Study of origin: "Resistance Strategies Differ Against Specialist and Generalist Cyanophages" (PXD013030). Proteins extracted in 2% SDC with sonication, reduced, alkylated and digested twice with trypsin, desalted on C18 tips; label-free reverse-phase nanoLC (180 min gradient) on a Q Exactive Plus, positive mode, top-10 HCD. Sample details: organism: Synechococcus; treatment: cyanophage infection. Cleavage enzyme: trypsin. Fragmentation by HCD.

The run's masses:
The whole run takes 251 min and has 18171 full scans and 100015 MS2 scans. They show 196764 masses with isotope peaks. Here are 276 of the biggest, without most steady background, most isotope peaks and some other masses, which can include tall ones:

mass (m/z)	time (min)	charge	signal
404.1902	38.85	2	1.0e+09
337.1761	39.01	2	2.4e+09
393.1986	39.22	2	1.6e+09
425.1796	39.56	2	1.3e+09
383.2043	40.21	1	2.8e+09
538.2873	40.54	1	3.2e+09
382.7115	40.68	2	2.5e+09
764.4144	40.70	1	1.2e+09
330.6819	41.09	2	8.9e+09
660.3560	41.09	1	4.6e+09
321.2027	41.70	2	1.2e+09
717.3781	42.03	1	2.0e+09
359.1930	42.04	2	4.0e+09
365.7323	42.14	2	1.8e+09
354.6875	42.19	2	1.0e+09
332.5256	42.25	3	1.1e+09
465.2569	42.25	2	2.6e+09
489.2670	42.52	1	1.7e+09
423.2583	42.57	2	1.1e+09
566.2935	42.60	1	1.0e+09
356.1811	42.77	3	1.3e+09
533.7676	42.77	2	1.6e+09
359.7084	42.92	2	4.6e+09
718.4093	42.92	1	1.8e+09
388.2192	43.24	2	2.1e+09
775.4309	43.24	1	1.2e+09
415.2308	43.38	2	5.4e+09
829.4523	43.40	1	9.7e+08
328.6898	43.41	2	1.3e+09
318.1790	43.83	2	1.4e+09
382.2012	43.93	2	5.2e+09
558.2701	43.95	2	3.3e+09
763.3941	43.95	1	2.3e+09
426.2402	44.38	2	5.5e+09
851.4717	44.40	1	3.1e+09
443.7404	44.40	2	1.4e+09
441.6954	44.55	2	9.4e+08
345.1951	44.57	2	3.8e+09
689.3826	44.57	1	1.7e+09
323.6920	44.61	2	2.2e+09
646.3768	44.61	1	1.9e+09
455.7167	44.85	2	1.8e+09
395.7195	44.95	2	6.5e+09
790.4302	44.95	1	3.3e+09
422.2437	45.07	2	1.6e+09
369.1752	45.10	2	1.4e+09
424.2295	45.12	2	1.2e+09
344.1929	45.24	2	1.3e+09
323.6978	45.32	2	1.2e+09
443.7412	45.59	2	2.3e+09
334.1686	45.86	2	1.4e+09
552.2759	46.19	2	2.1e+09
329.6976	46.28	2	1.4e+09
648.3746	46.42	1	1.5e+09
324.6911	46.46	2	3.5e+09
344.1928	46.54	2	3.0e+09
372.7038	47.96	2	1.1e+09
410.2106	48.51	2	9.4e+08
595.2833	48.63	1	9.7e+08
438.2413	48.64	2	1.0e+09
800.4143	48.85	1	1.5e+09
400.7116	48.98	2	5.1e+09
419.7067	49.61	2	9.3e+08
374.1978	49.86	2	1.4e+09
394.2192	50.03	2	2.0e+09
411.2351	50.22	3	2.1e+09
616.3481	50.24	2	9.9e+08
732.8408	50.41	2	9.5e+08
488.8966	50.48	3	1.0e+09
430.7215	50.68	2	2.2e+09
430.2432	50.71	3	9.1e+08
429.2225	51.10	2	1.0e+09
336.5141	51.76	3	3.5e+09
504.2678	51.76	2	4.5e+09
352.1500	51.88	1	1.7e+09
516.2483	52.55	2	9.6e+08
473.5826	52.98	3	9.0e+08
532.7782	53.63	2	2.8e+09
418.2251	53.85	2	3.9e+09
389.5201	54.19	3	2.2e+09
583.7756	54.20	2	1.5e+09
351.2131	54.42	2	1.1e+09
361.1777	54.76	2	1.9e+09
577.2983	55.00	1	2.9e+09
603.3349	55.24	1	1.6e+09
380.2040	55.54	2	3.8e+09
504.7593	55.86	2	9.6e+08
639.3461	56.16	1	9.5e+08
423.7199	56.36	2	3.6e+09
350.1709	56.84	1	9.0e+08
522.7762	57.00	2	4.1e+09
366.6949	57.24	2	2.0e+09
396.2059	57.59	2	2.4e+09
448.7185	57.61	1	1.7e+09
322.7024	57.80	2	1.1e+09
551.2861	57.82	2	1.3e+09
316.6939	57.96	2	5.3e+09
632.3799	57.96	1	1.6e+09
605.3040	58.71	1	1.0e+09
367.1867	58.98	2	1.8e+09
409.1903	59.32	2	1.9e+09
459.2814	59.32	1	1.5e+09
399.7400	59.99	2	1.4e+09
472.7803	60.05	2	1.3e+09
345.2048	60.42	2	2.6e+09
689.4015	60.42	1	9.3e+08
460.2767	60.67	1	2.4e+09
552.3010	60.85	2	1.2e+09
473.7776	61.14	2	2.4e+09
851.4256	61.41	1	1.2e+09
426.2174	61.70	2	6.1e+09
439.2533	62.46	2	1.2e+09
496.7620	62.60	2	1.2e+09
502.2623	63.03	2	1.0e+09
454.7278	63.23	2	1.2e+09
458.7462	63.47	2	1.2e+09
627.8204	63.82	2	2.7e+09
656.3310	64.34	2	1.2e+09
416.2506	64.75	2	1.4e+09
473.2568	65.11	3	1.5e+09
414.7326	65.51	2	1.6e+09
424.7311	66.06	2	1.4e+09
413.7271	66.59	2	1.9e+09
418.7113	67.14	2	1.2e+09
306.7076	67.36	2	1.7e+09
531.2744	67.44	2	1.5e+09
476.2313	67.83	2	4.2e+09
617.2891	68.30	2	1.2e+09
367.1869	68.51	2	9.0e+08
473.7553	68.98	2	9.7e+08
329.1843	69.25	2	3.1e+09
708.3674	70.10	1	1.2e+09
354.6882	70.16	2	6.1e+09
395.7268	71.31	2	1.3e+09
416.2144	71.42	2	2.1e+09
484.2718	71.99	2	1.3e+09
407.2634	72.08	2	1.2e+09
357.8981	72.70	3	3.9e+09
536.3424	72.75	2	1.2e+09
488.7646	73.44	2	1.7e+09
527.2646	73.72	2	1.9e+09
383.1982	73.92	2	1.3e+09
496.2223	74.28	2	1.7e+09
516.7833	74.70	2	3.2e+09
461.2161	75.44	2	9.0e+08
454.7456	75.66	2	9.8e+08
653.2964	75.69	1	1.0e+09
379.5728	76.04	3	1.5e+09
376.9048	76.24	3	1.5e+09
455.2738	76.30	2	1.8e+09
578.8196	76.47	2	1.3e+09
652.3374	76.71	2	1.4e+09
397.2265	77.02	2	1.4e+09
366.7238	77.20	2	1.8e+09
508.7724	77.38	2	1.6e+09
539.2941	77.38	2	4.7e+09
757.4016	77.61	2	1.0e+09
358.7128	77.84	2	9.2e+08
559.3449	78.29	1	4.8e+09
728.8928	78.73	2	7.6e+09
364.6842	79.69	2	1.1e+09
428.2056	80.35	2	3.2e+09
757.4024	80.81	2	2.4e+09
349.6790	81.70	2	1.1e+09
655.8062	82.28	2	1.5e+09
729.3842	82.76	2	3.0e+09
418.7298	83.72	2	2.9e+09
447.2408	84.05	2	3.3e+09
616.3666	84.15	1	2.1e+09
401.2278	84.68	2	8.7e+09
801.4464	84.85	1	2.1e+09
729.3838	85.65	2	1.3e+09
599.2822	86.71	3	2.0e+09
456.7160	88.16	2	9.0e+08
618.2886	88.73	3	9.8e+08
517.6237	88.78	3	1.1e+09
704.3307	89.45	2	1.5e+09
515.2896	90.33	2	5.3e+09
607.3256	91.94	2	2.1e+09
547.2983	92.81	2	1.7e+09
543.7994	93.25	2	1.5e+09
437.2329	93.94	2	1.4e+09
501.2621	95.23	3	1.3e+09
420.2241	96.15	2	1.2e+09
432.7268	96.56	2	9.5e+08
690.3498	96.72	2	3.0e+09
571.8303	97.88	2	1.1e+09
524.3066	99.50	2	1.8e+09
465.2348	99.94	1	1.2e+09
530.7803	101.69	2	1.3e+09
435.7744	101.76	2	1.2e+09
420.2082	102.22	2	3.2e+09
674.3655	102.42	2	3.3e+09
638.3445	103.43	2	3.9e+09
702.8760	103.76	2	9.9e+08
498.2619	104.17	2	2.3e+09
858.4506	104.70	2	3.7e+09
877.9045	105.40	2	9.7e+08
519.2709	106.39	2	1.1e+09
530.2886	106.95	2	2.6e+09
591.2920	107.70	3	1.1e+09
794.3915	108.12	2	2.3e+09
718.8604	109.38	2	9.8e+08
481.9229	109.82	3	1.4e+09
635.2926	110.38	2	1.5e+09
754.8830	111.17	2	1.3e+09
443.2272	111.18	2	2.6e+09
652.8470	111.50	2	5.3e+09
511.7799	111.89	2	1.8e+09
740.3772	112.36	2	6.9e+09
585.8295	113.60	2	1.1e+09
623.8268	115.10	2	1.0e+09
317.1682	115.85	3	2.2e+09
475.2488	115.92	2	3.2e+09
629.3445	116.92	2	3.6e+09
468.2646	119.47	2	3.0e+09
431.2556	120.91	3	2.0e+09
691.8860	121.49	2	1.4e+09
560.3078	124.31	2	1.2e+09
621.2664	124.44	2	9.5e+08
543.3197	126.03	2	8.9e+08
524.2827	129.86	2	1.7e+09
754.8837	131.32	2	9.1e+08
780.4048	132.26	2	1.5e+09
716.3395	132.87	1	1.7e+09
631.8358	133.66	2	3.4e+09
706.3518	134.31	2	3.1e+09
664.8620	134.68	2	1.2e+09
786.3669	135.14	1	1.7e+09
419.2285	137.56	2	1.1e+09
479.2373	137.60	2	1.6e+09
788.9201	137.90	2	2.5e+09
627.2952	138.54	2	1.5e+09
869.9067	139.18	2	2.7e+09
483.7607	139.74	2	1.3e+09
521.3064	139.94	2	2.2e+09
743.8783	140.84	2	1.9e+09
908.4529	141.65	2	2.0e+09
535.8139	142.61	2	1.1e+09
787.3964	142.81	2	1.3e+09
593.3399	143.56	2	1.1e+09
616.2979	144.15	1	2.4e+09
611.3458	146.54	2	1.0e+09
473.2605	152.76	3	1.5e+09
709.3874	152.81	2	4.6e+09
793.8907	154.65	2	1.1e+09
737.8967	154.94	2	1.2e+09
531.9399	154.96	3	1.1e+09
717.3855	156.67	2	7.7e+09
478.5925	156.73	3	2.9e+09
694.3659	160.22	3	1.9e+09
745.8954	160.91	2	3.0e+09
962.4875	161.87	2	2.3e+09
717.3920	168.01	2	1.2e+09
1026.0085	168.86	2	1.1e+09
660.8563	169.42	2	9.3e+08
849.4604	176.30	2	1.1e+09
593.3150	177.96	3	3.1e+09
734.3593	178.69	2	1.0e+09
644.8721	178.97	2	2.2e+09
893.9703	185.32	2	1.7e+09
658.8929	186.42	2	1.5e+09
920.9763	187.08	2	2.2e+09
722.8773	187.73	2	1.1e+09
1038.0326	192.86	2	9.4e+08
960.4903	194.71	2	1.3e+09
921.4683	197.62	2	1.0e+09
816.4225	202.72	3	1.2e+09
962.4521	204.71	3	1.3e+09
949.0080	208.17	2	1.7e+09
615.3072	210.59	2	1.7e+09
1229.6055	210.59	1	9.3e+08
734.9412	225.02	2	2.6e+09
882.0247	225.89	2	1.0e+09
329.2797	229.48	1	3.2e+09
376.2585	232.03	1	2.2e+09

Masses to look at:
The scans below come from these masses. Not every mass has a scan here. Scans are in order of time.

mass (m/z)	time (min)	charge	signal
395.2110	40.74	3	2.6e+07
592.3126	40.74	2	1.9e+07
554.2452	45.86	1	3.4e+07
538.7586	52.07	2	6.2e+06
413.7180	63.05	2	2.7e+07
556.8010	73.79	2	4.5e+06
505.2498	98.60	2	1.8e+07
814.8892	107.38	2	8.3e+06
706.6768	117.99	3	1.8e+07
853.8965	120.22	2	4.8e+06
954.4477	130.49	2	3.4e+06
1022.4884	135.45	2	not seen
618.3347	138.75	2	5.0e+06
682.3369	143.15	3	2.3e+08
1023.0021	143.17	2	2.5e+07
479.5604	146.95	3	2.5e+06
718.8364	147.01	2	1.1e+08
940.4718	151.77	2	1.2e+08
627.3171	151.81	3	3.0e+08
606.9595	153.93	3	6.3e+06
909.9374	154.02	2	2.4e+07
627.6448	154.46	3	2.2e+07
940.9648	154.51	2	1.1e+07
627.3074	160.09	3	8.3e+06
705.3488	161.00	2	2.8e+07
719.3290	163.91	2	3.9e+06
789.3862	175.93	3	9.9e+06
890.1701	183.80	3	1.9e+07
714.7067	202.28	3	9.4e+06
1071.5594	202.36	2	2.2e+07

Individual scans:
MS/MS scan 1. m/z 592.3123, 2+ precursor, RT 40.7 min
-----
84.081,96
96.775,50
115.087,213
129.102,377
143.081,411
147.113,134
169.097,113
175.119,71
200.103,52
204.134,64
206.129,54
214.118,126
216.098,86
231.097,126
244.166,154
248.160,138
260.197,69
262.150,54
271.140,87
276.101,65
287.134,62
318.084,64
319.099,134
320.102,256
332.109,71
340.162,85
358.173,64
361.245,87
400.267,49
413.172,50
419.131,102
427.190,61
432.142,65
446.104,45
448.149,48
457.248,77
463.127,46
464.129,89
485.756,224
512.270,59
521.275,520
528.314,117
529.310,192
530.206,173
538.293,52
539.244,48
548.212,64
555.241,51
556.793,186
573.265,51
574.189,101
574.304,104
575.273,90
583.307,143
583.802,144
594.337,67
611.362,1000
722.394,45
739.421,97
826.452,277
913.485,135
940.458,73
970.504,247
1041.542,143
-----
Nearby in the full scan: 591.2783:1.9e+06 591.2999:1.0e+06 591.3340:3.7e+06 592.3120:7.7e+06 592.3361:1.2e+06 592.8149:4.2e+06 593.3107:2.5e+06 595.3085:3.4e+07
Best match: AAAGSSQPNRPK (confidence 0.99)
Interpreted peaks:
  147.11 y1
  244.17 y2
  400.27 y3
  611.36 y5
  739.42 y6
  826.45 y7
  913.49 y8
  457.25 y8++
  970.50 y9
  485.76 y9++
  1041.54 y10
  521.28 y10++
  556.79 y11++
  143.08 b2
  214.12 b3
  271.14 b4
  358.17 b5
  573.27 b7
  940.46 b10
  129.10 y1-H2O
  594.34 y5-NH3
  722.39 y6-NH3
  512.27 y10-H2O++
  340.16 b5-H2O
  427.19 b6-H2O
  115.09 a2
  583.31 parent-H2O++
  583.80 parent-NH3++
  200.10 int. AAG
  216.10 int. SQ
  287.13 int. AAGS
  84.08 immonium K-NH3

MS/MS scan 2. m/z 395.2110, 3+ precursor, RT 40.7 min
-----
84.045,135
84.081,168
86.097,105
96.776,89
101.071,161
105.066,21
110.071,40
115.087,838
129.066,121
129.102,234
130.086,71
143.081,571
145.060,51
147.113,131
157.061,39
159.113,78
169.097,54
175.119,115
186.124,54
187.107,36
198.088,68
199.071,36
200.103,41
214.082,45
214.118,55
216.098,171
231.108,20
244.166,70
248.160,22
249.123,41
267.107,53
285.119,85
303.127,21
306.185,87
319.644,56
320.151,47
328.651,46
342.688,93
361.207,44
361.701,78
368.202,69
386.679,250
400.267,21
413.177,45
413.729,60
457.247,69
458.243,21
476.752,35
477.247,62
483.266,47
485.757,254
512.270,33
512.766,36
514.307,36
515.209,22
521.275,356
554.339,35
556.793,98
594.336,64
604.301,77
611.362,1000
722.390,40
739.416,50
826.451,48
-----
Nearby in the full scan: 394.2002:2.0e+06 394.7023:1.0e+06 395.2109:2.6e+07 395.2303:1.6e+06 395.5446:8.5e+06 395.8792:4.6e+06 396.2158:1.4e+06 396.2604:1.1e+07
The same neutral mass as scan 1, at another charge and at about the same time. Shared peaks include that scan's y3, y5, y6, y7, y8++, y9++, y10++ and y11++.
Best match: AAAGSSQPNRPK (confidence 0.99)
Interpreted peaks:
  147.11 y1
  244.17 y2
  400.27 y3
  514.31 y4
  611.36 y5
  306.19 y5++
  739.42 y6
  826.45 y7
  413.73 y7++
  457.25 y8++
  485.76 y9++
  521.28 y10++
  556.79 y11++
  143.08 b2
  214.12 b3
  129.10 y1-H2O
  130.09 y1-NH3
  594.34 y5-NH3
  722.39 y6-NH3
  361.70 y6-NH3++
  476.75 y9-H2O++
  477.25 y9-NH3++
  512.27 y10-H2O++
  512.77 y10-NH3++
  115.09 a2
  186.12 a3
  129.07 int. AG
  145.06 int. GS
  198.09 int. SQ-H2O
  200.10 int. AAG
  216.10 int. SQ
  285.12 int. SSQ-H2O
  303.13 int. SSQ
  368.20 int. PNR
  84.05 immonium Q-NH3
  84.08 immonium K-NH3
  101.07 immonium Q

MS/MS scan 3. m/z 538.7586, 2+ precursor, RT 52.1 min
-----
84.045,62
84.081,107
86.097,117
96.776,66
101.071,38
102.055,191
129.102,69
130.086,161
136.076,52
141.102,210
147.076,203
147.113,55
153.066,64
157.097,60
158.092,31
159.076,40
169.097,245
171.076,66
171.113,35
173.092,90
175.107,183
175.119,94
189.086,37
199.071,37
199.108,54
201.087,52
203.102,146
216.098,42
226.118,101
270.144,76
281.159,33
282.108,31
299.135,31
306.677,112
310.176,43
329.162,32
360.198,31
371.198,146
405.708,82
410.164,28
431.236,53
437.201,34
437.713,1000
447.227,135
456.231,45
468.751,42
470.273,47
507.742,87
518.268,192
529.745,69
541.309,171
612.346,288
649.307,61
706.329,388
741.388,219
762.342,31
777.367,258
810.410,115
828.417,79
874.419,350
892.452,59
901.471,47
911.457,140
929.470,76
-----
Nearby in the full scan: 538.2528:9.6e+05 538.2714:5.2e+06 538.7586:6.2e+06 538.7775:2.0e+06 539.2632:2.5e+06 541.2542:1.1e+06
Best match: TTPAGMSAANR (confidence 0.99)
Interpreted peaks:
  175.12 y1
  360.20 y3
  431.24 y4
  518.27 y5
  649.31 y6
  706.33 y7
  777.37 y8
  874.42 y9
  437.71 y9++
  203.10 b2
  158.09 y1-NH3
  175.11 a2
  226.12 int. PAG
  270.14 int. TPA

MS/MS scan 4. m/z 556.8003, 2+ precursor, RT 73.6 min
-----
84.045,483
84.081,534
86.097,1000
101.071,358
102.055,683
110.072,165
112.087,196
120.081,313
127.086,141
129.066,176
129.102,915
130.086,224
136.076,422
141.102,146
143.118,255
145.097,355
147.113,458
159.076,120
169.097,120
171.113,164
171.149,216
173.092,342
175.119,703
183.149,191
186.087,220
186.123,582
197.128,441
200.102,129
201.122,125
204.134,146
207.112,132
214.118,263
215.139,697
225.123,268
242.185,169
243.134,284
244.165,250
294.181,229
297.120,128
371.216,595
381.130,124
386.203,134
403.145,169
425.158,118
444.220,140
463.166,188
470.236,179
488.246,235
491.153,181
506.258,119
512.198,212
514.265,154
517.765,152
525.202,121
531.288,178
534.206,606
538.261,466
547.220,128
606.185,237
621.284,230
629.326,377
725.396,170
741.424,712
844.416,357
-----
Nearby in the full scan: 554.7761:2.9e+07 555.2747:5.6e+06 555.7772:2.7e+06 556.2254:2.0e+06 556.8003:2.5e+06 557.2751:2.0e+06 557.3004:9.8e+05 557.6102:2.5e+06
Best match: ELEPLQQQK (confidence 0.95)
Interpreted peaks:
  147.11 y1
  531.29 y4
  741.42 y6
  371.22 y6++
  243.13 b2
  129.10 y1-H2O
  130.09 y1-NH3
  386.20 y3-NH3
  514.27 y4-NH3
  225.12 b2-H2O
  102.06 a1
  215.14 a2
  84.05 immonium E-H2O
  84.08 immonium K-NH3
  86.10 immonium L/I
  101.07 immonium Q

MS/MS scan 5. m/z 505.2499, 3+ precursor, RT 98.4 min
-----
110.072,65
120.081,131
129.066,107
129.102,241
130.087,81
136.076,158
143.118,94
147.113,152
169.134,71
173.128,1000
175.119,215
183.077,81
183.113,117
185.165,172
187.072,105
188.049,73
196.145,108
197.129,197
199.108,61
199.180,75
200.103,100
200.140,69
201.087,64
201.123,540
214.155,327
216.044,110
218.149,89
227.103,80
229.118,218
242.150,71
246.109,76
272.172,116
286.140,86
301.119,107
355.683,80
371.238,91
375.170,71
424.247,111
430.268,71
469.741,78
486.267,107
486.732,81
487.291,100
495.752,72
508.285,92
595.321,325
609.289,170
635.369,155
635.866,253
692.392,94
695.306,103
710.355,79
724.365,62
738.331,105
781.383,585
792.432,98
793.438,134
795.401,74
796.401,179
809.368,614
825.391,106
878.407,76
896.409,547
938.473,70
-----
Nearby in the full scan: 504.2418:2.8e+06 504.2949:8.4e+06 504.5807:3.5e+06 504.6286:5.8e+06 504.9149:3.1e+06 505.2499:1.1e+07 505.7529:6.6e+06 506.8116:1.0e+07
Best match: AQM(ox)NLLDSHDVPR via the M+2 peak (confidence 0.90)
Interpreted peaks:
  175.12 y1
  272.17 y2
  371.24 y3
  486.27 y4
  710.36 y6
  355.68 y6++
  825.39 y7
  938.47 y8
  469.74 y8++
  200.10 b2
  183.08 b2-NH3
  110.07 immonium H

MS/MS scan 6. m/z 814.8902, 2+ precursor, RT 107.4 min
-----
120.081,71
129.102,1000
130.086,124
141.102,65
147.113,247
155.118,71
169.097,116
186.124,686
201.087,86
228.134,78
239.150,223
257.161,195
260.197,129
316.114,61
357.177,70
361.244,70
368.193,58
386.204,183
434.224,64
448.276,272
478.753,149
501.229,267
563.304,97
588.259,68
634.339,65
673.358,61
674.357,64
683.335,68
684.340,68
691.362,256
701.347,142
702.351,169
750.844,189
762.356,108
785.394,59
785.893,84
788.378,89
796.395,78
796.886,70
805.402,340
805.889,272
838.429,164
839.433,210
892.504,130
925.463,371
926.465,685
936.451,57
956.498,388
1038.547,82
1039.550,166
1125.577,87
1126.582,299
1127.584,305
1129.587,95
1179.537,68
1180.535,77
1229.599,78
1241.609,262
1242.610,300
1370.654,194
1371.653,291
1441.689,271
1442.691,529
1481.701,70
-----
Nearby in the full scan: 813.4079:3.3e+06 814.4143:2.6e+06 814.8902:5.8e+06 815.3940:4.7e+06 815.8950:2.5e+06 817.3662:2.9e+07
Best match: KPGTC(cam)SVNGFFGTEK (confidence 0.90)
Interpreted peaks:
  147.11 y1
  434.22 y4
  785.39 y7
  750.84 y14++
  129.10 y1-H2O
  130.09 y1-NH3
  805.89 parent-H2O++
  120.08 immonium F
Probably mixed in: GKAEDSISFGADSTLK/2 at m/z 813.40, with b2 186.12, b3 257.16, y2 260.20, y3 361.24, b4 386.20, y4 448.28, b5 501.23, y5 563.30, b6 588.26, y6 634.34, y7 691.36, b7 701.35, b8 788.38, y8 838.43, y9 925.46, y10 1038.55, y11 1125.58

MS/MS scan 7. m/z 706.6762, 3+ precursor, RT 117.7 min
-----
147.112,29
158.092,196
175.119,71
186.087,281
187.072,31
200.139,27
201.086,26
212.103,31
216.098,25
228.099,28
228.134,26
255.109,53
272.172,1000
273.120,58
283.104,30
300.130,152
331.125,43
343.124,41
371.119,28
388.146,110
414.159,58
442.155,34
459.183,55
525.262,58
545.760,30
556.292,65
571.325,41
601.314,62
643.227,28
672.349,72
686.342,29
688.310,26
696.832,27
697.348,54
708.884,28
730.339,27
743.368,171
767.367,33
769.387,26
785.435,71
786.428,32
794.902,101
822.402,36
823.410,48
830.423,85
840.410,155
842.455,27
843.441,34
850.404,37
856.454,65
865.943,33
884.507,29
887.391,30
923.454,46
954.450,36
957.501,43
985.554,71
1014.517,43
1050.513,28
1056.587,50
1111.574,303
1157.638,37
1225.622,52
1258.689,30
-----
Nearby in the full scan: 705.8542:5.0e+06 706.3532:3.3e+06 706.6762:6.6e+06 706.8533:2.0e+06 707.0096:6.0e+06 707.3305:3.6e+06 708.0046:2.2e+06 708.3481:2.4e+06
Best match: (cam)-TNDAAGDGTTTATVLAHAM(ox)VK (confidence 0.65)
Interpreted peaks:
  147.11 y1
  601.31 y5
  672.35 y6
  785.44 y7
  884.51 y8
  985.55 y9
  1056.59 y10
  1157.64 y11
  1258.69 y12
  708.88 y14++
  794.90 y16++
  830.42 y17++
  865.94 y18++
  923.45 y19++
  273.12 b2
  388.15 b3
  459.18 b4
  255.11 b2-H2O
  371.12 b3-NH3
  442.16 b4-NH3
  331.13 int. GDGT

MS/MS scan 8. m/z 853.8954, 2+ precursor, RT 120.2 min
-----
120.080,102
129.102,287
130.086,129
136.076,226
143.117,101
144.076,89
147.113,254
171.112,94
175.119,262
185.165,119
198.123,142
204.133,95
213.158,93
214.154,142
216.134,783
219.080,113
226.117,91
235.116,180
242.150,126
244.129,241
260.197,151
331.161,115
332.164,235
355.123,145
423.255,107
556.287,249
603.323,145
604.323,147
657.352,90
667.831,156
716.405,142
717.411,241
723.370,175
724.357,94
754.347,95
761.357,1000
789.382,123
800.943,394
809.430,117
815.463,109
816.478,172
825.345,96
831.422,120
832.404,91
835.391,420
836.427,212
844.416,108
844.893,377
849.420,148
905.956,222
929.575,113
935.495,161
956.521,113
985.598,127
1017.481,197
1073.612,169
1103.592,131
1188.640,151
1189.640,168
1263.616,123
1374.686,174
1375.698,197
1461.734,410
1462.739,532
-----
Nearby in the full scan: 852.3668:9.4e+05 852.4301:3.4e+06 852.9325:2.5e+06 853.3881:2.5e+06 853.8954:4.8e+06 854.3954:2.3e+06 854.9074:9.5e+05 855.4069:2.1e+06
Best match: EAGDAC(cam)FNK(cam)YAYLK (confidence 0.75)
Interpreted peaks:
  147.11 y1
  260.20 y2
  423.26 y3
  657.35 y5
  956.52 y7
  1103.59 y8
  1263.62 y9
  667.83 y10++
  789.38 y13++
  129.10 y1-H2O
  130.09 y1-NH3
  355.12 b4-H2O
  844.89 parent-H2O++
  120.08 immonium F
  136.08 immonium Y

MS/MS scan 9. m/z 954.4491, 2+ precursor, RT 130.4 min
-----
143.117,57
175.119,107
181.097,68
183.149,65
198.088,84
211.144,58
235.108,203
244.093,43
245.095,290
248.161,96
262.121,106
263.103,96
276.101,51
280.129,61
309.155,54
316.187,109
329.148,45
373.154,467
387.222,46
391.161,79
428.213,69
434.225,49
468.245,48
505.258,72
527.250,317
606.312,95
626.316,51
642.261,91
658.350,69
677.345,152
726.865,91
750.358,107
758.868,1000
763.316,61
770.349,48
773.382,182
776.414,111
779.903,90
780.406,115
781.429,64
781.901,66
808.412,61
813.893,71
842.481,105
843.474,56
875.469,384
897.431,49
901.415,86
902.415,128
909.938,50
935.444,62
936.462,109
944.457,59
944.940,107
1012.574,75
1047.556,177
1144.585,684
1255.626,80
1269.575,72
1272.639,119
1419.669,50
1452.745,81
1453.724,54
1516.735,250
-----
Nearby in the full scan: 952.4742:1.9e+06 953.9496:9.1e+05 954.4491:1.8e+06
Best match: DFQPM(ox)QPGDVVATAADTK via the M+1 peak (confidence 0.98)
Interpreted peaks:
  248.16 y2
  434.23 y4
  505.26 y5
  606.31 y6
  677.35 y7
  776.41 y8
  1144.59 y12
  1272.64 y13
  1419.67 y14
  1516.74 y15
  758.87 y15++
  263.10 b2
  391.16 b3
  763.32 b6
  1255.63 y13-NH3
  726.87 y15-CH4SO++
  750.36 y15-NH3++
  813.89 y16-H2O++
  245.10 b2-H2O
  373.15 b3-H2O
  235.11 a2
  944.94 parent-H2O++
  276.10 int. M(ox)Q
  468.25 int. PGDVV

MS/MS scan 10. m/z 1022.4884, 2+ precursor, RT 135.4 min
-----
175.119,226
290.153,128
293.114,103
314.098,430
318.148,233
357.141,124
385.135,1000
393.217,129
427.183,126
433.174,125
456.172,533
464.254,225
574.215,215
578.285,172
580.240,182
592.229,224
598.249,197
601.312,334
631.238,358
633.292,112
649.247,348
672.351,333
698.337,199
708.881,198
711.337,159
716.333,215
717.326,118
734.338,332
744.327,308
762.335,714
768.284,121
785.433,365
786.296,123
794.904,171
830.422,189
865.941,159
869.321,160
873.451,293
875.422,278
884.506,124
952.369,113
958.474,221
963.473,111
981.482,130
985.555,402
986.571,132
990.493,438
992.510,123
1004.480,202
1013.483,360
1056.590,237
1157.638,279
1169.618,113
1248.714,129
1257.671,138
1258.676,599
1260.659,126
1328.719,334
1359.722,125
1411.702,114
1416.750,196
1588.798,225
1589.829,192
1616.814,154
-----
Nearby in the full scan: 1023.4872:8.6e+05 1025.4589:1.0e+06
Best match: TN(-nh3)DAAGDGTTTATVLAHAM(ox)VK (confidence 0.70)
Interpreted peaks:
  393.22 y3
  464.25 y4
  601.31 y5
  672.35 y6
  785.43 y7
  884.51 y8
  985.56 y9
  1056.59 y10
  1157.64 y11
  1258.68 y12
  1359.72 y13
  1416.75 y14
  708.88 y14++
  1588.80 y16
  794.90 y16++
  830.42 y17++
  865.94 y18++
  314.10 b3
  385.14 b4
  456.17 b5
  786.30 b9
  768.28 b9-H2O
  869.32 b10-H2O
  357.14 a4
  990.49 parent-CH4SO++
  1013.48 parent-H2O++
  318.15 int. AM(ox)V

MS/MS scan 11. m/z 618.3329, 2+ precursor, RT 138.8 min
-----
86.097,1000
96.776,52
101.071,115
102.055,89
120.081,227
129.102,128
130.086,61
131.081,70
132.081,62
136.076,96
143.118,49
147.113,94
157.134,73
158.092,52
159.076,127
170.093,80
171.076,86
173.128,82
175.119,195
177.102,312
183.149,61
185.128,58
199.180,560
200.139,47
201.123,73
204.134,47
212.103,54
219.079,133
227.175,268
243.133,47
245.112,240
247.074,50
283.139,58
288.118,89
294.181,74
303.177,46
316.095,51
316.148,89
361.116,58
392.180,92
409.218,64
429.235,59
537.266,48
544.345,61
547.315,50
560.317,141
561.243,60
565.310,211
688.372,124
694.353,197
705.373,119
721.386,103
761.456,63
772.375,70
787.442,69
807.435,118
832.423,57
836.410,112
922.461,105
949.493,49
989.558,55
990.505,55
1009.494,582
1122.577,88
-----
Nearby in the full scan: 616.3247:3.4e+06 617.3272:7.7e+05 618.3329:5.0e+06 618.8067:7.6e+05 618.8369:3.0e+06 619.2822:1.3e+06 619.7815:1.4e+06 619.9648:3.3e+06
Best match: ILSDLEGVAYR (confidence 0.99)
Interpreted peaks:
  175.12 y1
  409.22 y3
  565.31 y5
  694.35 y6
  807.44 y7
  922.46 y8
  1009.49 y9
  1122.58 y10
  227.18 b2
  429.24 b4
  158.09 y1-NH3
  199.18 a2
  173.13 int. LS-CO
  201.12 int. LS
  243.13 int. LE
  316.15 int. LSD
  86.10 immonium L/I
  102.06 immonium E
  136.08 immonium Y

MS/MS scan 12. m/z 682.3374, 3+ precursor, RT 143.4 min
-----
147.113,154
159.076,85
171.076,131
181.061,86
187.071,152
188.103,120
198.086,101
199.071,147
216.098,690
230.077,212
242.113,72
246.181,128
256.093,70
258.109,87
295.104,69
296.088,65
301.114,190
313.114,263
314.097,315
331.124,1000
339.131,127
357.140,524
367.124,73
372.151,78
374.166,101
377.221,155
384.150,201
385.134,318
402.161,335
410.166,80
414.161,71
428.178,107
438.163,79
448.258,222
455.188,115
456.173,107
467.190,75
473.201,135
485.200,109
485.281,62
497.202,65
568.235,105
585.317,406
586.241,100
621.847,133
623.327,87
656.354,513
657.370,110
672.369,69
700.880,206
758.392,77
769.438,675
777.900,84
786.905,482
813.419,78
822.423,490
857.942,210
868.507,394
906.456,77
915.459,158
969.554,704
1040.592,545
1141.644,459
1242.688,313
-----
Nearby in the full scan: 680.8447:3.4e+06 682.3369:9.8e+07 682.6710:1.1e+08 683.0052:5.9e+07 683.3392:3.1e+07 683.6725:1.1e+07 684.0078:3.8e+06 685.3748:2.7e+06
Best match: TNDAAGDGTTTATVLAHAMVK (confidence 0.99)
Interpreted peaks:
  147.11 y1
  246.18 y2
  377.22 y3
  448.26 y4
  585.32 y5
  656.35 y6
  769.44 y7
  868.51 y8
  969.55 y9
  485.28 y9++
  1040.59 y10
  1141.64 y11
  1242.69 y12
  621.85 y12++
  672.37 y13++
  700.88 y14++
  758.39 y15++
  786.91 y16++
  822.42 y17++
  857.94 y18++
  915.46 y19++
  216.10 b2
  331.12 b3
  402.16 b4
  473.20 b5
  777.90 y16-H2O++
  813.42 y17-H2O++
  906.46 y19-H2O++
  198.09 b2-H2O
  199.07 b2-NH3
  313.11 b3-H2O
  314.10 b3-NH3
  384.15 b4-H2O
  385.13 b4-NH3
  455.19 b5-H2O
  456.17 b5-NH3
  188.10 a2
  374.17 a4
  159.08 int. GT
  187.07 int. DA
  230.08 int. ND
  258.11 int. DAA
  301.11 int. NDA
  372.15 int. NDAA

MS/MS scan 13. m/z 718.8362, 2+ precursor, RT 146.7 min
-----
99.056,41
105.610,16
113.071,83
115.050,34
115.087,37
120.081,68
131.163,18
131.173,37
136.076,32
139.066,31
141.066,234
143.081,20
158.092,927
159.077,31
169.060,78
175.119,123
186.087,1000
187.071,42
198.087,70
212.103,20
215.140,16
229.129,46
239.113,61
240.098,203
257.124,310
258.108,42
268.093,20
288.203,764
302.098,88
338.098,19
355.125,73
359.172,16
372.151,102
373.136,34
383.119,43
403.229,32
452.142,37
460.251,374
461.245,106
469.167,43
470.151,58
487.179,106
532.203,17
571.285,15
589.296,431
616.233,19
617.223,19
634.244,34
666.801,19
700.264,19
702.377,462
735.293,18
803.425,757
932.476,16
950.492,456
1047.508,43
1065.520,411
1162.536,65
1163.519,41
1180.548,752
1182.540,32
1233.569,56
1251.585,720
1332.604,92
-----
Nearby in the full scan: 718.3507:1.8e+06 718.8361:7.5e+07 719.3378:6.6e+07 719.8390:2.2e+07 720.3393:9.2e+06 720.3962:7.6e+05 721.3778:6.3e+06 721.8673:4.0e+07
Best match: NAADDFTLEGDLR (confidence 0.99)
Interpreted peaks:
  175.12 y1
  288.20 y2
  403.23 y3
  460.25 y4
  589.30 y5
  702.38 y6
  803.43 y7
  950.49 y8
  1065.52 y9
  1180.55 y10
  1251.59 y11
  186.09 b2
  257.12 b3
  372.15 b4
  487.18 b5
  634.24 b6
  735.29 b7
  571.29 y5-H2O
  932.48 y8-H2O
  1047.51 y9-H2O
  1162.54 y10-H2O
  1163.52 y10-NH3
  1233.57 y11-H2O
  169.06 b2-NH3
  239.11 b3-H2O
  240.10 b3-NH3
  355.13 b4-NH3
  469.17 b5-H2O
  470.15 b5-NH3
  616.23 b6-H2O
  617.22 b6-NH3
  158.09 a2
  229.13 a3
  115.09 int. AA-CO
  143.08 int. AA
  159.08 int. AD-CO
  187.07 int. AD
  215.14 int. TL
  258.11 int. AAD
  302.10 int. ADD
  373.14 int. AADD
  120.08 immonium F

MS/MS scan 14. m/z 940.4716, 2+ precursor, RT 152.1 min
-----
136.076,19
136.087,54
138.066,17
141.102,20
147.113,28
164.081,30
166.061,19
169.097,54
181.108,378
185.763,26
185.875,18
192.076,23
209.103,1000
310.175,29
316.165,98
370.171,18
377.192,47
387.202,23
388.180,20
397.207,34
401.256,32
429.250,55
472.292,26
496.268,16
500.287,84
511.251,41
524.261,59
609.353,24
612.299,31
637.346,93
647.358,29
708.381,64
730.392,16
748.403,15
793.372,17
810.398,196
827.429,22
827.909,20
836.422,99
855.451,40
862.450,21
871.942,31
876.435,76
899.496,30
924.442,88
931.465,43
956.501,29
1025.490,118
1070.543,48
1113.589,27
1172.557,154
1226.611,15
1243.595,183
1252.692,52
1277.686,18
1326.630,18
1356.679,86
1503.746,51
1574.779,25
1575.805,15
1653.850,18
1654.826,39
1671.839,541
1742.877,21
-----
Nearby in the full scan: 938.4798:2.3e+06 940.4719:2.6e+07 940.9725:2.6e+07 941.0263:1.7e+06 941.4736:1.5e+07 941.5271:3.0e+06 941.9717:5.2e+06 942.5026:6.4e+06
Best match: HAPAFLAFTNPTTNSYK (confidence 0.99)
Interpreted peaks:
  147.11 y1
  310.18 y2
  397.21 y3
  511.25 y4
  612.30 y5
  810.40 y7
  924.44 y8
  1025.49 y9
  1172.56 y10
  1243.60 y11
  1356.68 y12
  1503.75 y13
  1574.78 y14
  1671.84 y15
  836.42 y15++
  1742.88 y16
  871.94 y16++
  209.10 b2
  377.19 b4
  524.26 b5
  637.35 b6
  708.38 b7
  855.45 b8
  956.50 b9
  1070.54 b10
  793.37 y7-NH3
  827.91 y15-NH3++
  181.11 a2
  496.27 a5
  609.35 a6
  931.47 parent-H2O++
  141.10 int. AP-CO
  169.10 int. AP
  316.17 int. PAF
  387.20 int. APAF
  429.25 int. PAFL
  500.29 int. PAFLA
  647.36 int. PAFLAF
  136.08 immonium Y

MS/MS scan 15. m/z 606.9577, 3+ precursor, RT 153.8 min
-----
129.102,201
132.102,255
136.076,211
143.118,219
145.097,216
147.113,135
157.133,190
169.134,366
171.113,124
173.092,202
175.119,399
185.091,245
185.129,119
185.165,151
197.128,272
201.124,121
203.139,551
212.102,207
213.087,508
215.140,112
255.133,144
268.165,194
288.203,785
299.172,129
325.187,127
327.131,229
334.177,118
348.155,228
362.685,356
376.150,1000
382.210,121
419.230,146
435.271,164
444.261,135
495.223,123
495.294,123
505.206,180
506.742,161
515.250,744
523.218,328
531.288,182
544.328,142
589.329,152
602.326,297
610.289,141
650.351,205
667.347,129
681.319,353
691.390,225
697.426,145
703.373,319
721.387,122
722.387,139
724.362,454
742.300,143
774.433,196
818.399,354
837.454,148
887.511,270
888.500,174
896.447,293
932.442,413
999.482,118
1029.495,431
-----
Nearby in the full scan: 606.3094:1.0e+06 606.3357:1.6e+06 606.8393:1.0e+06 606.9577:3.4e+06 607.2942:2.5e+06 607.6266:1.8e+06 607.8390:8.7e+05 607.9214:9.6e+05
Best match: (+26)-EGYFPVAPNDTAQDIR (confidence 0.90)
Interpreted peaks:
  175.12 y1
  288.20 y2
  531.29 y4
  602.33 y5
  703.37 y6
  818.40 y7
  932.44 y8
  1029.50 y9
  515.25 y9++
  213.09 b2
  376.15 b3
  523.22 b4
  506.74 y9-NH3++
  505.21 b4-H2O
  185.09 a2
  348.16 a3
  495.22 a4
  143.12 int. VA-CO
  145.10 int. TA-CO
  169.13 int. PV-CO
  171.11 int. VA
  173.09 int. TA
  197.13 int. PV
  212.10 int. PN
  268.17 int. PVA
  327.13 int. PND
  382.21 int. VAPN
  136.08 immonium Y

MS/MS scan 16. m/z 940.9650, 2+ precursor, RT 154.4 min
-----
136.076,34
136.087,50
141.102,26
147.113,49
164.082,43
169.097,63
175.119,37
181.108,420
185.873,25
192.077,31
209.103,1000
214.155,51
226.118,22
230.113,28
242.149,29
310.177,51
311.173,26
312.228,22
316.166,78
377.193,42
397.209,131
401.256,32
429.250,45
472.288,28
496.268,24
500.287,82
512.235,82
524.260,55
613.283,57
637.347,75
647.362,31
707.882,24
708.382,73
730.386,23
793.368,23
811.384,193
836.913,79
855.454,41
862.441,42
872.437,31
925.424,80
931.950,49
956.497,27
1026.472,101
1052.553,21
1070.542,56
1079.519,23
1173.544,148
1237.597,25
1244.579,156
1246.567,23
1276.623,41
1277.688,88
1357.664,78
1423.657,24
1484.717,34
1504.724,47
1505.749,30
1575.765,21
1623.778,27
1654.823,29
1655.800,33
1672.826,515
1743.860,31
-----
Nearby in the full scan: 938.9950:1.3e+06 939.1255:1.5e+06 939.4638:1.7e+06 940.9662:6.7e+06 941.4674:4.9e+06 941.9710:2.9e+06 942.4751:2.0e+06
Against scan 14, this peptide measures about 0.99 Da heavier. Shared peaks include that scan's b6, b7, b8, b9, b10, y1, y2 and y3. Moved by the same mass: that scan's y4 to 512.24, y5 to 613.28, y7 to 811.38, y8 to 925.42, y9 to 1026.47.
Best match: HAPAFLAFTNPTTN(deam)SYK (confidence 0.99)
Interpreted peaks:
  147.11 y1
  310.18 y2
  397.21 y3
  512.24 y4
  613.28 y5
  811.38 y7
  925.42 y8
  1026.47 y9
  1173.54 y10
  1244.58 y11
  1357.66 y12
  1504.72 y13
  1575.77 y14
  1672.83 y15
  836.91 y15++
  1743.86 y16
  872.44 y16++
  209.10 b2
  377.19 b4
  524.26 b5
  637.35 b6
  708.38 b7
  855.45 b8
  956.50 b9
  1070.54 b10
  1484.72 b14
  793.37 y7-H2O
  1654.82 y15-H2O
  1655.80 y15-NH3
  181.11 a2
  496.27 a5
  931.95 parent-H2O++
  141.10 int. AP-CO
  169.10 int. AP
  316.17 int. PAF
  429.25 int. PAFL
  500.29 int. PAFLA
  136.08 immonium Y

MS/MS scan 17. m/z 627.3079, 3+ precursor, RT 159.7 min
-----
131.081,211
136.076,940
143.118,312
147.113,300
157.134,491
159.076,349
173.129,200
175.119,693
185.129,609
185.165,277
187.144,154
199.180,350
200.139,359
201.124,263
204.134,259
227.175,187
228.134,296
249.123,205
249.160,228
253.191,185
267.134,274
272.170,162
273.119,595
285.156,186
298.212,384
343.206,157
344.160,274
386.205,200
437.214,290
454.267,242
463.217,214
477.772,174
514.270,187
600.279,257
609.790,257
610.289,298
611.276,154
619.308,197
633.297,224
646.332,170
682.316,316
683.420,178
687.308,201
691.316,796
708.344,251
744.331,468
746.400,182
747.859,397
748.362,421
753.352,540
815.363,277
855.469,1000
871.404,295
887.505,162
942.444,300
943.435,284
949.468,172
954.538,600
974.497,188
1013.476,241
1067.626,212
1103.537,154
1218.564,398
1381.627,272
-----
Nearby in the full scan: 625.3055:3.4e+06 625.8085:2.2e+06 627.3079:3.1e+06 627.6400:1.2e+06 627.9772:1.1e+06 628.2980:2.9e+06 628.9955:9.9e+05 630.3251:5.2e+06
Best match: TGNLLYDEDLLH(cam)YEK (confidence 0.45) / TGNLLYDEDLLHYE(cam)K (confidence 0.15) / TGNLLYDEDLLHYEK(cam) (confidence 0.10)
Positional isomers that this scan does not fully resolve.
Interpreted peaks for the leading candidate:
  147.11 y1
  633.30 y4
  974.50 y7
  1103.54 y8
  1218.56 y9
  609.79 y9++
  1381.63 y10
  691.32 y10++
  747.86 y11++
  159.08 b2
  273.12 b3
  386.21 b4
  682.32 y10-H2O++
  131.08 a2
  285.16 int. GNL
  600.28 int. LH(cam)YE
  136.08 immonium Y
  610.29 y9++ isotope
  748.36 y11++ isotope

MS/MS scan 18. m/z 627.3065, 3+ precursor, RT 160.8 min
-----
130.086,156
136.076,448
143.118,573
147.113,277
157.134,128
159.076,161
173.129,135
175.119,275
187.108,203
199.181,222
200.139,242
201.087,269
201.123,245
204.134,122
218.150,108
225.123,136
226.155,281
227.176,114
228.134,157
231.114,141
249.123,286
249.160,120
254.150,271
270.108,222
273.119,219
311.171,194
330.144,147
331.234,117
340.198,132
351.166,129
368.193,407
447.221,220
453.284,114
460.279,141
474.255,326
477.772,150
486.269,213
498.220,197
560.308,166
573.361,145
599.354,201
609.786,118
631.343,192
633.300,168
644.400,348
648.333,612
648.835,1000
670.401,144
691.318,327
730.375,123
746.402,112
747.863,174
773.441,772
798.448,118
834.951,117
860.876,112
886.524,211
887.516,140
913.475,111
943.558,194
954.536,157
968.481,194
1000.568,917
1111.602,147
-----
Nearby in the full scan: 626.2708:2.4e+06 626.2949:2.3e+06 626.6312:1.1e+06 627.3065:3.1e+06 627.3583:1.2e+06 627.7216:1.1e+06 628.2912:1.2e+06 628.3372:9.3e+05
Best match: TGNLLYDEDLLH(cam)YEK (confidence 0.50) / TGNLLYDEDLLHYE(cam)K (confidence 0.15) / TGNLLYDEDLLHYEK(cam) (confidence 0.10)
Positional isomers that this scan does not fully resolve.
Interpreted peaks for the leading candidate:
  147.11 y1
  633.30 y4
  609.79 y9++
  691.32 y10++
  747.86 y11++
  159.08 b2
  273.12 b3
  130.09 y1-NH3
  368.19 b4-H2O
  136.08 immonium Y

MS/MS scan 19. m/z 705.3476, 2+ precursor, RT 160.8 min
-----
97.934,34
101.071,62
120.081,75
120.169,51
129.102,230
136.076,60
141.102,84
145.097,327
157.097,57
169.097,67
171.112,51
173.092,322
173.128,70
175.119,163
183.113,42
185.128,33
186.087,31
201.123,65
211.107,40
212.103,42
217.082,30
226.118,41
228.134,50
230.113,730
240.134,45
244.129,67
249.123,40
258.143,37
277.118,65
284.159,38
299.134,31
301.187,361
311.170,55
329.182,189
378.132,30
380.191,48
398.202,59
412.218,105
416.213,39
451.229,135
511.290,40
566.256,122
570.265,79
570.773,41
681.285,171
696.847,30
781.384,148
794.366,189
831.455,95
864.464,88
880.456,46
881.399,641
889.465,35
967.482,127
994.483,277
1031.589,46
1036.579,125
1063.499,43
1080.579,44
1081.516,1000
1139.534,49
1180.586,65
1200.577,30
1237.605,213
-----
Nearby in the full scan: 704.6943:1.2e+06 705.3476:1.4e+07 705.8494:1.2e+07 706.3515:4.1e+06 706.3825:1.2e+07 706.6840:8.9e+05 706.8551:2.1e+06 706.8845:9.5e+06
Best match: TAGVSLSIDDFER (confidence 0.99)
Interpreted peaks:
  175.12 y1
  451.23 y3
  566.26 y4
  681.29 y5
  794.37 y6
  881.40 y7
  994.48 y8
  1081.52 y9
  1180.59 y10
  1237.61 y11
  173.09 b2
  230.11 b3
  329.18 b4
  416.21 b5
  1063.50 y9-H2O
  212.10 b3-H2O
  311.17 b4-H2O
  398.20 b5-H2O
  511.29 b6-H2O
  145.10 a2
  301.19 a4
  129.10 int. GV-CO
  157.10 int. GV
  173.13 int. SL-CO
  183.11 int. SL-H2O
  201.12 int. SL
  226.12 int. GVS-H2O
  228.13 int. AGV
  244.13 int. GVS
  249.12 int. FE-CO
  277.12 int. FE
  378.13 int. DDF
  120.08 immonium F

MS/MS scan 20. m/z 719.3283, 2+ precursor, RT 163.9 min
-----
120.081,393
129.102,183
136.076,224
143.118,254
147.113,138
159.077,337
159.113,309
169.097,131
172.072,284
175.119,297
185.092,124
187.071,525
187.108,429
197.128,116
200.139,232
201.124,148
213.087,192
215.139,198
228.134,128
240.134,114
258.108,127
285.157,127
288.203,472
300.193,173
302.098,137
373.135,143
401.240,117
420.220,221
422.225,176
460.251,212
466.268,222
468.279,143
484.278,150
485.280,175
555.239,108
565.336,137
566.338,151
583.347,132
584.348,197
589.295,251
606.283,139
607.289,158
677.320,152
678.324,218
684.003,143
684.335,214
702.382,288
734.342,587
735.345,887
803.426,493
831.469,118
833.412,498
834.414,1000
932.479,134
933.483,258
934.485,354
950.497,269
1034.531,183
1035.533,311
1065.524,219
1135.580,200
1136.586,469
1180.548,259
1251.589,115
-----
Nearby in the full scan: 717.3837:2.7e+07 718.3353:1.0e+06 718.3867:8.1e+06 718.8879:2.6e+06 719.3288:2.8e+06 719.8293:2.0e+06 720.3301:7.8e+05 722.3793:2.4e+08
Relative to scan 13, this peptide measures about 0.98 Da heavier. The peaks in common include scan 13's y4, y5, y6, y7, y8, y9, y10 and y11. Shifted by that mass: that scan's b2 to 187.07, b3 to 258.11, b4 to 373.14.
Best match: N(deam)AADDFTLEGDLR (confidence 0.98)
Interpreted peaks:
  175.12 y1
  288.20 y2
  460.25 y4
  589.30 y5
  702.38 y6
  803.43 y7
  950.50 y8
  1065.52 y9
  1180.55 y10
  1251.59 y11
  187.07 b2
  258.11 b3
  373.14 b4
  932.48 y8-H2O
  159.08 a2
  302.10 int. ADD
  120.08 immonium F

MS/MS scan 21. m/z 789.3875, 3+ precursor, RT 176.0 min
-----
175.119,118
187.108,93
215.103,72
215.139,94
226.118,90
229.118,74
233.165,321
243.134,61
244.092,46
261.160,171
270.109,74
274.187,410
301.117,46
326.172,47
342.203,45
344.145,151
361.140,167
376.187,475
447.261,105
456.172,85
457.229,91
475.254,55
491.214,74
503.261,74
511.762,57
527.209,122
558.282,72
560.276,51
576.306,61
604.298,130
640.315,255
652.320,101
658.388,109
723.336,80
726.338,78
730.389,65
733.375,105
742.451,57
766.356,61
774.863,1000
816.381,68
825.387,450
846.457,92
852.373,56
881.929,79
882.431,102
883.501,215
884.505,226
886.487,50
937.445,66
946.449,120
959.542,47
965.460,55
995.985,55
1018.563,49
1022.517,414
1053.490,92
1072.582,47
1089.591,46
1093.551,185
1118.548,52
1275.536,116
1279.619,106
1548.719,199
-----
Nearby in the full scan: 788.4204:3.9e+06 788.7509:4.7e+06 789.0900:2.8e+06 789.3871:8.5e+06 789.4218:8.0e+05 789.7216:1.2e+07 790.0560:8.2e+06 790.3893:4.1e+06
Best match: LFDVEITPGDGEAPVWHNDVR (confidence 0.99)
Interpreted peaks:
  175.12 y1
  274.19 y2
  503.26 y4
  640.32 y5
  1022.52 y8
  511.76 y8++
  1093.55 y9
  1279.62 y11
  726.34 y13++
  1548.72 y14
  774.86 y14++
  825.39 y15++
  881.93 y16++
  946.45 y17++
  995.99 y18++
  1053.49 y19++
  261.16 b2
  376.19 b3
  475.25 b4
  604.30 b5
  766.36 y14-NH3++
  816.38 y15-H2O++
  937.45 y17-H2O++
  233.17 a2
  447.26 a4
  576.31 a5
  187.11 int. DV-CO
  215.10 int. DV
  215.14 int. IT
  229.12 int. VE
  243.13 int. EI
  270.11 int. PGD
  342.20 int. VEI
  344.15 int. DVE
  456.17 int. PGDGE
  457.23 int. DVEI
  491.21 int. FDVE
  527.21 int. PGDGEA
  882.43 y16++ isotope

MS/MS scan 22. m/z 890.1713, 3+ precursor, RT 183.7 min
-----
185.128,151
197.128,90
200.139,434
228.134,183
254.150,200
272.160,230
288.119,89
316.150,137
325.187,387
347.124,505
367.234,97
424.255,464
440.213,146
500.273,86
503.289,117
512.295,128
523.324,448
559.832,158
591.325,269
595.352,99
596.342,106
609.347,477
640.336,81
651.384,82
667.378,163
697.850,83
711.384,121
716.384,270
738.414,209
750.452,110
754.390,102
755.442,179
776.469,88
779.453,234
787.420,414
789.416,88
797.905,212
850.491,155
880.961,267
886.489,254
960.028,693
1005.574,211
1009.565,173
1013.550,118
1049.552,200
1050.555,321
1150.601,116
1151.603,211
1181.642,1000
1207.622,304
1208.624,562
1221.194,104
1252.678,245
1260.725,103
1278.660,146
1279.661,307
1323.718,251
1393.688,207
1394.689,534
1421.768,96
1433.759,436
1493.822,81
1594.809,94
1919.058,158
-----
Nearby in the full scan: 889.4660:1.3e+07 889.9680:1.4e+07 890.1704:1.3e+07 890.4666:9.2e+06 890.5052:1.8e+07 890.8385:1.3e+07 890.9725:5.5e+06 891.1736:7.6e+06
Best match: NIPVQVVPGVTAGIAAPAYAGIPVTHR (confidence 0.98)
Interpreted peaks:
  512.30 y4
  609.35 y5
  779.45 y7
  850.49 y8
  1013.55 y9
  1181.64 y11
  591.33 y11++
  1252.68 y12
  1323.72 y13
  1493.82 y15
  1919.06 y20
  960.03 y20++
  1009.57 y21++
  1221.19 y25++
  228.13 b2
  325.19 b3
  424.26 b4
  651.38 b6
  750.45 b7
  738.41 y15-H2O++
  200.14 a2
  197.13 int. PV
  254.15 int. VPG
  367.23 int. GIPV
  523.32 int. PVQVV
Probably mixed in: ALSIDAGTYVAGFSHLR/2 at m/z 889.47, with b2 185.13, b3 272.16, b5 500.27, y6 716.38, y7 787.42, y8 886.49, y9 1049.55, y10 1150.60, y11 1207.62, y12 1278.66, y13 1393.69

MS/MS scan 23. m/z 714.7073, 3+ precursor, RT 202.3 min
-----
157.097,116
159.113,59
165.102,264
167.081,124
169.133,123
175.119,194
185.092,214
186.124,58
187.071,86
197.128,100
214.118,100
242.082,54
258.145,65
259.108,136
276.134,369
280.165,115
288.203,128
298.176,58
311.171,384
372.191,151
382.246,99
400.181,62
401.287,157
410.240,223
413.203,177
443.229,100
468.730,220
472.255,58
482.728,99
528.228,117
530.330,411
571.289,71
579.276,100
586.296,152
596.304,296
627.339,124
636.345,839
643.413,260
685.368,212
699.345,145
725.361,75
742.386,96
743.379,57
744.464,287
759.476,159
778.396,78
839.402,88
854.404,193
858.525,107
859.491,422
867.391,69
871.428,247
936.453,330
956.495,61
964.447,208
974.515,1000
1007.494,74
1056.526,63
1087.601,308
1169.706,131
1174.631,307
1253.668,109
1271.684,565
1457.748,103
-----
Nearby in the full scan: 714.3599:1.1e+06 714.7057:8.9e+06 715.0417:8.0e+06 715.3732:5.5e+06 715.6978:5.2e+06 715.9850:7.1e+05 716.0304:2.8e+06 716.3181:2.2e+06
Best match: FQPVNVGEPSIDDTIEILR (confidence 0.99)
Interpreted peaks:
  175.12 y1
  288.20 y2
  401.29 y3
  530.33 y4
  643.41 y5
  744.46 y6
  859.49 y7
  974.52 y8
  1087.60 y9
  1174.63 y10
  1271.68 y11
  636.35 y11++
  1457.75 y13
  276.13 b2
  472.26 b4
  586.30 b5
  685.37 b6
  742.39 b7
  871.43 b8
  1253.67 y11-H2O
  627.34 y11-H2O++
  259.11 b2-NH3
  725.36 b7-NH3
  854.40 b8-NH3
  157.10 int. VG
  167.08 int. PS-H2O
  169.13 int. PV-CO
  185.09 int. PS
  186.12 int. VN-CO
  187.07 int. GE
  197.13 int. PV
  214.12 int. VN
  280.17 int. PSI-H2O
  298.18 int. PSI
  311.17 int. PVN
  400.18 int. NVGE
  410.24 int. PVNV
  413.20 int. PSID
  528.23 int. PSIDD
  596.30 int. PVNVGE

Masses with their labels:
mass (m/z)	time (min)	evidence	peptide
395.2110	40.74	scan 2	AAAGSSQPNRPK
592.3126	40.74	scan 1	AAAGSSQPNRPK
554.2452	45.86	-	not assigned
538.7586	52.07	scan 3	TTPAGMSAANR
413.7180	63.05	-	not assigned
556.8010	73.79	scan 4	ELEPLQQQK
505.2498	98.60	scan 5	AQM(ox)NLLDSHDVPR via the M+2 peak
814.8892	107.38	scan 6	KPGTC(cam)SVNGFFGTEK
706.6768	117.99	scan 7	(cam)-TNDAAGDGTTTATVLAHAM(ox)VK (uncertain)
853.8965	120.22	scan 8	EAGDAC(cam)FNK(cam)YAYLK (uncertain)
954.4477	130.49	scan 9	DFQPM(ox)QPGDVVATAADTK via the M+1 peak
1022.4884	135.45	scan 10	TN(-nh3)DAAGDGTTTATVLAHAM(ox)VK (uncertain)
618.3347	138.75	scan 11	ILSDLEGVAYR
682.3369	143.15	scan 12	TNDAAGDGTTTATVLAHAMVK
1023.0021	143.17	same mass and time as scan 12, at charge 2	TNDAAGDGTTTATVLAHAMVK
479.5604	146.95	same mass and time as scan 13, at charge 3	NAADDFTLEGDLR
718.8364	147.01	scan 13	NAADDFTLEGDLR
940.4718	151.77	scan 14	HAPAFLAFTNPTTNSYK
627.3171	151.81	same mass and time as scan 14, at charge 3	HAPAFLAFTNPTTNSYK
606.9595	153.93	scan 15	(+26)-EGYFPVAPNDTAQDIR
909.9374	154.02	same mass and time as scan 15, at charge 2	(+26)-EGYFPVAPNDTAQDIR
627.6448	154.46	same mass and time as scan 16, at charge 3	HAPAFLAFTNPTTN(deam)SYK
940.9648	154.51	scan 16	HAPAFLAFTNPTTN(deam)SYK
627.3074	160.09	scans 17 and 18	TGNLLYDEDLLH(cam)YEK (uncertain)
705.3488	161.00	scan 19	TAGVSLSIDDFER
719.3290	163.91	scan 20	N(deam)AADDFTLEGDLR
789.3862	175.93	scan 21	LFDVEITPGDGEAPVWHNDVR
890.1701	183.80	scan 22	NIPVQVVPGVTAGIAAPAYAGIPVTHR
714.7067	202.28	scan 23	FQPVNVGEPSIDDTIEILR
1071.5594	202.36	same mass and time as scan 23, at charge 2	FQPVNVGEPSIDDTIEILR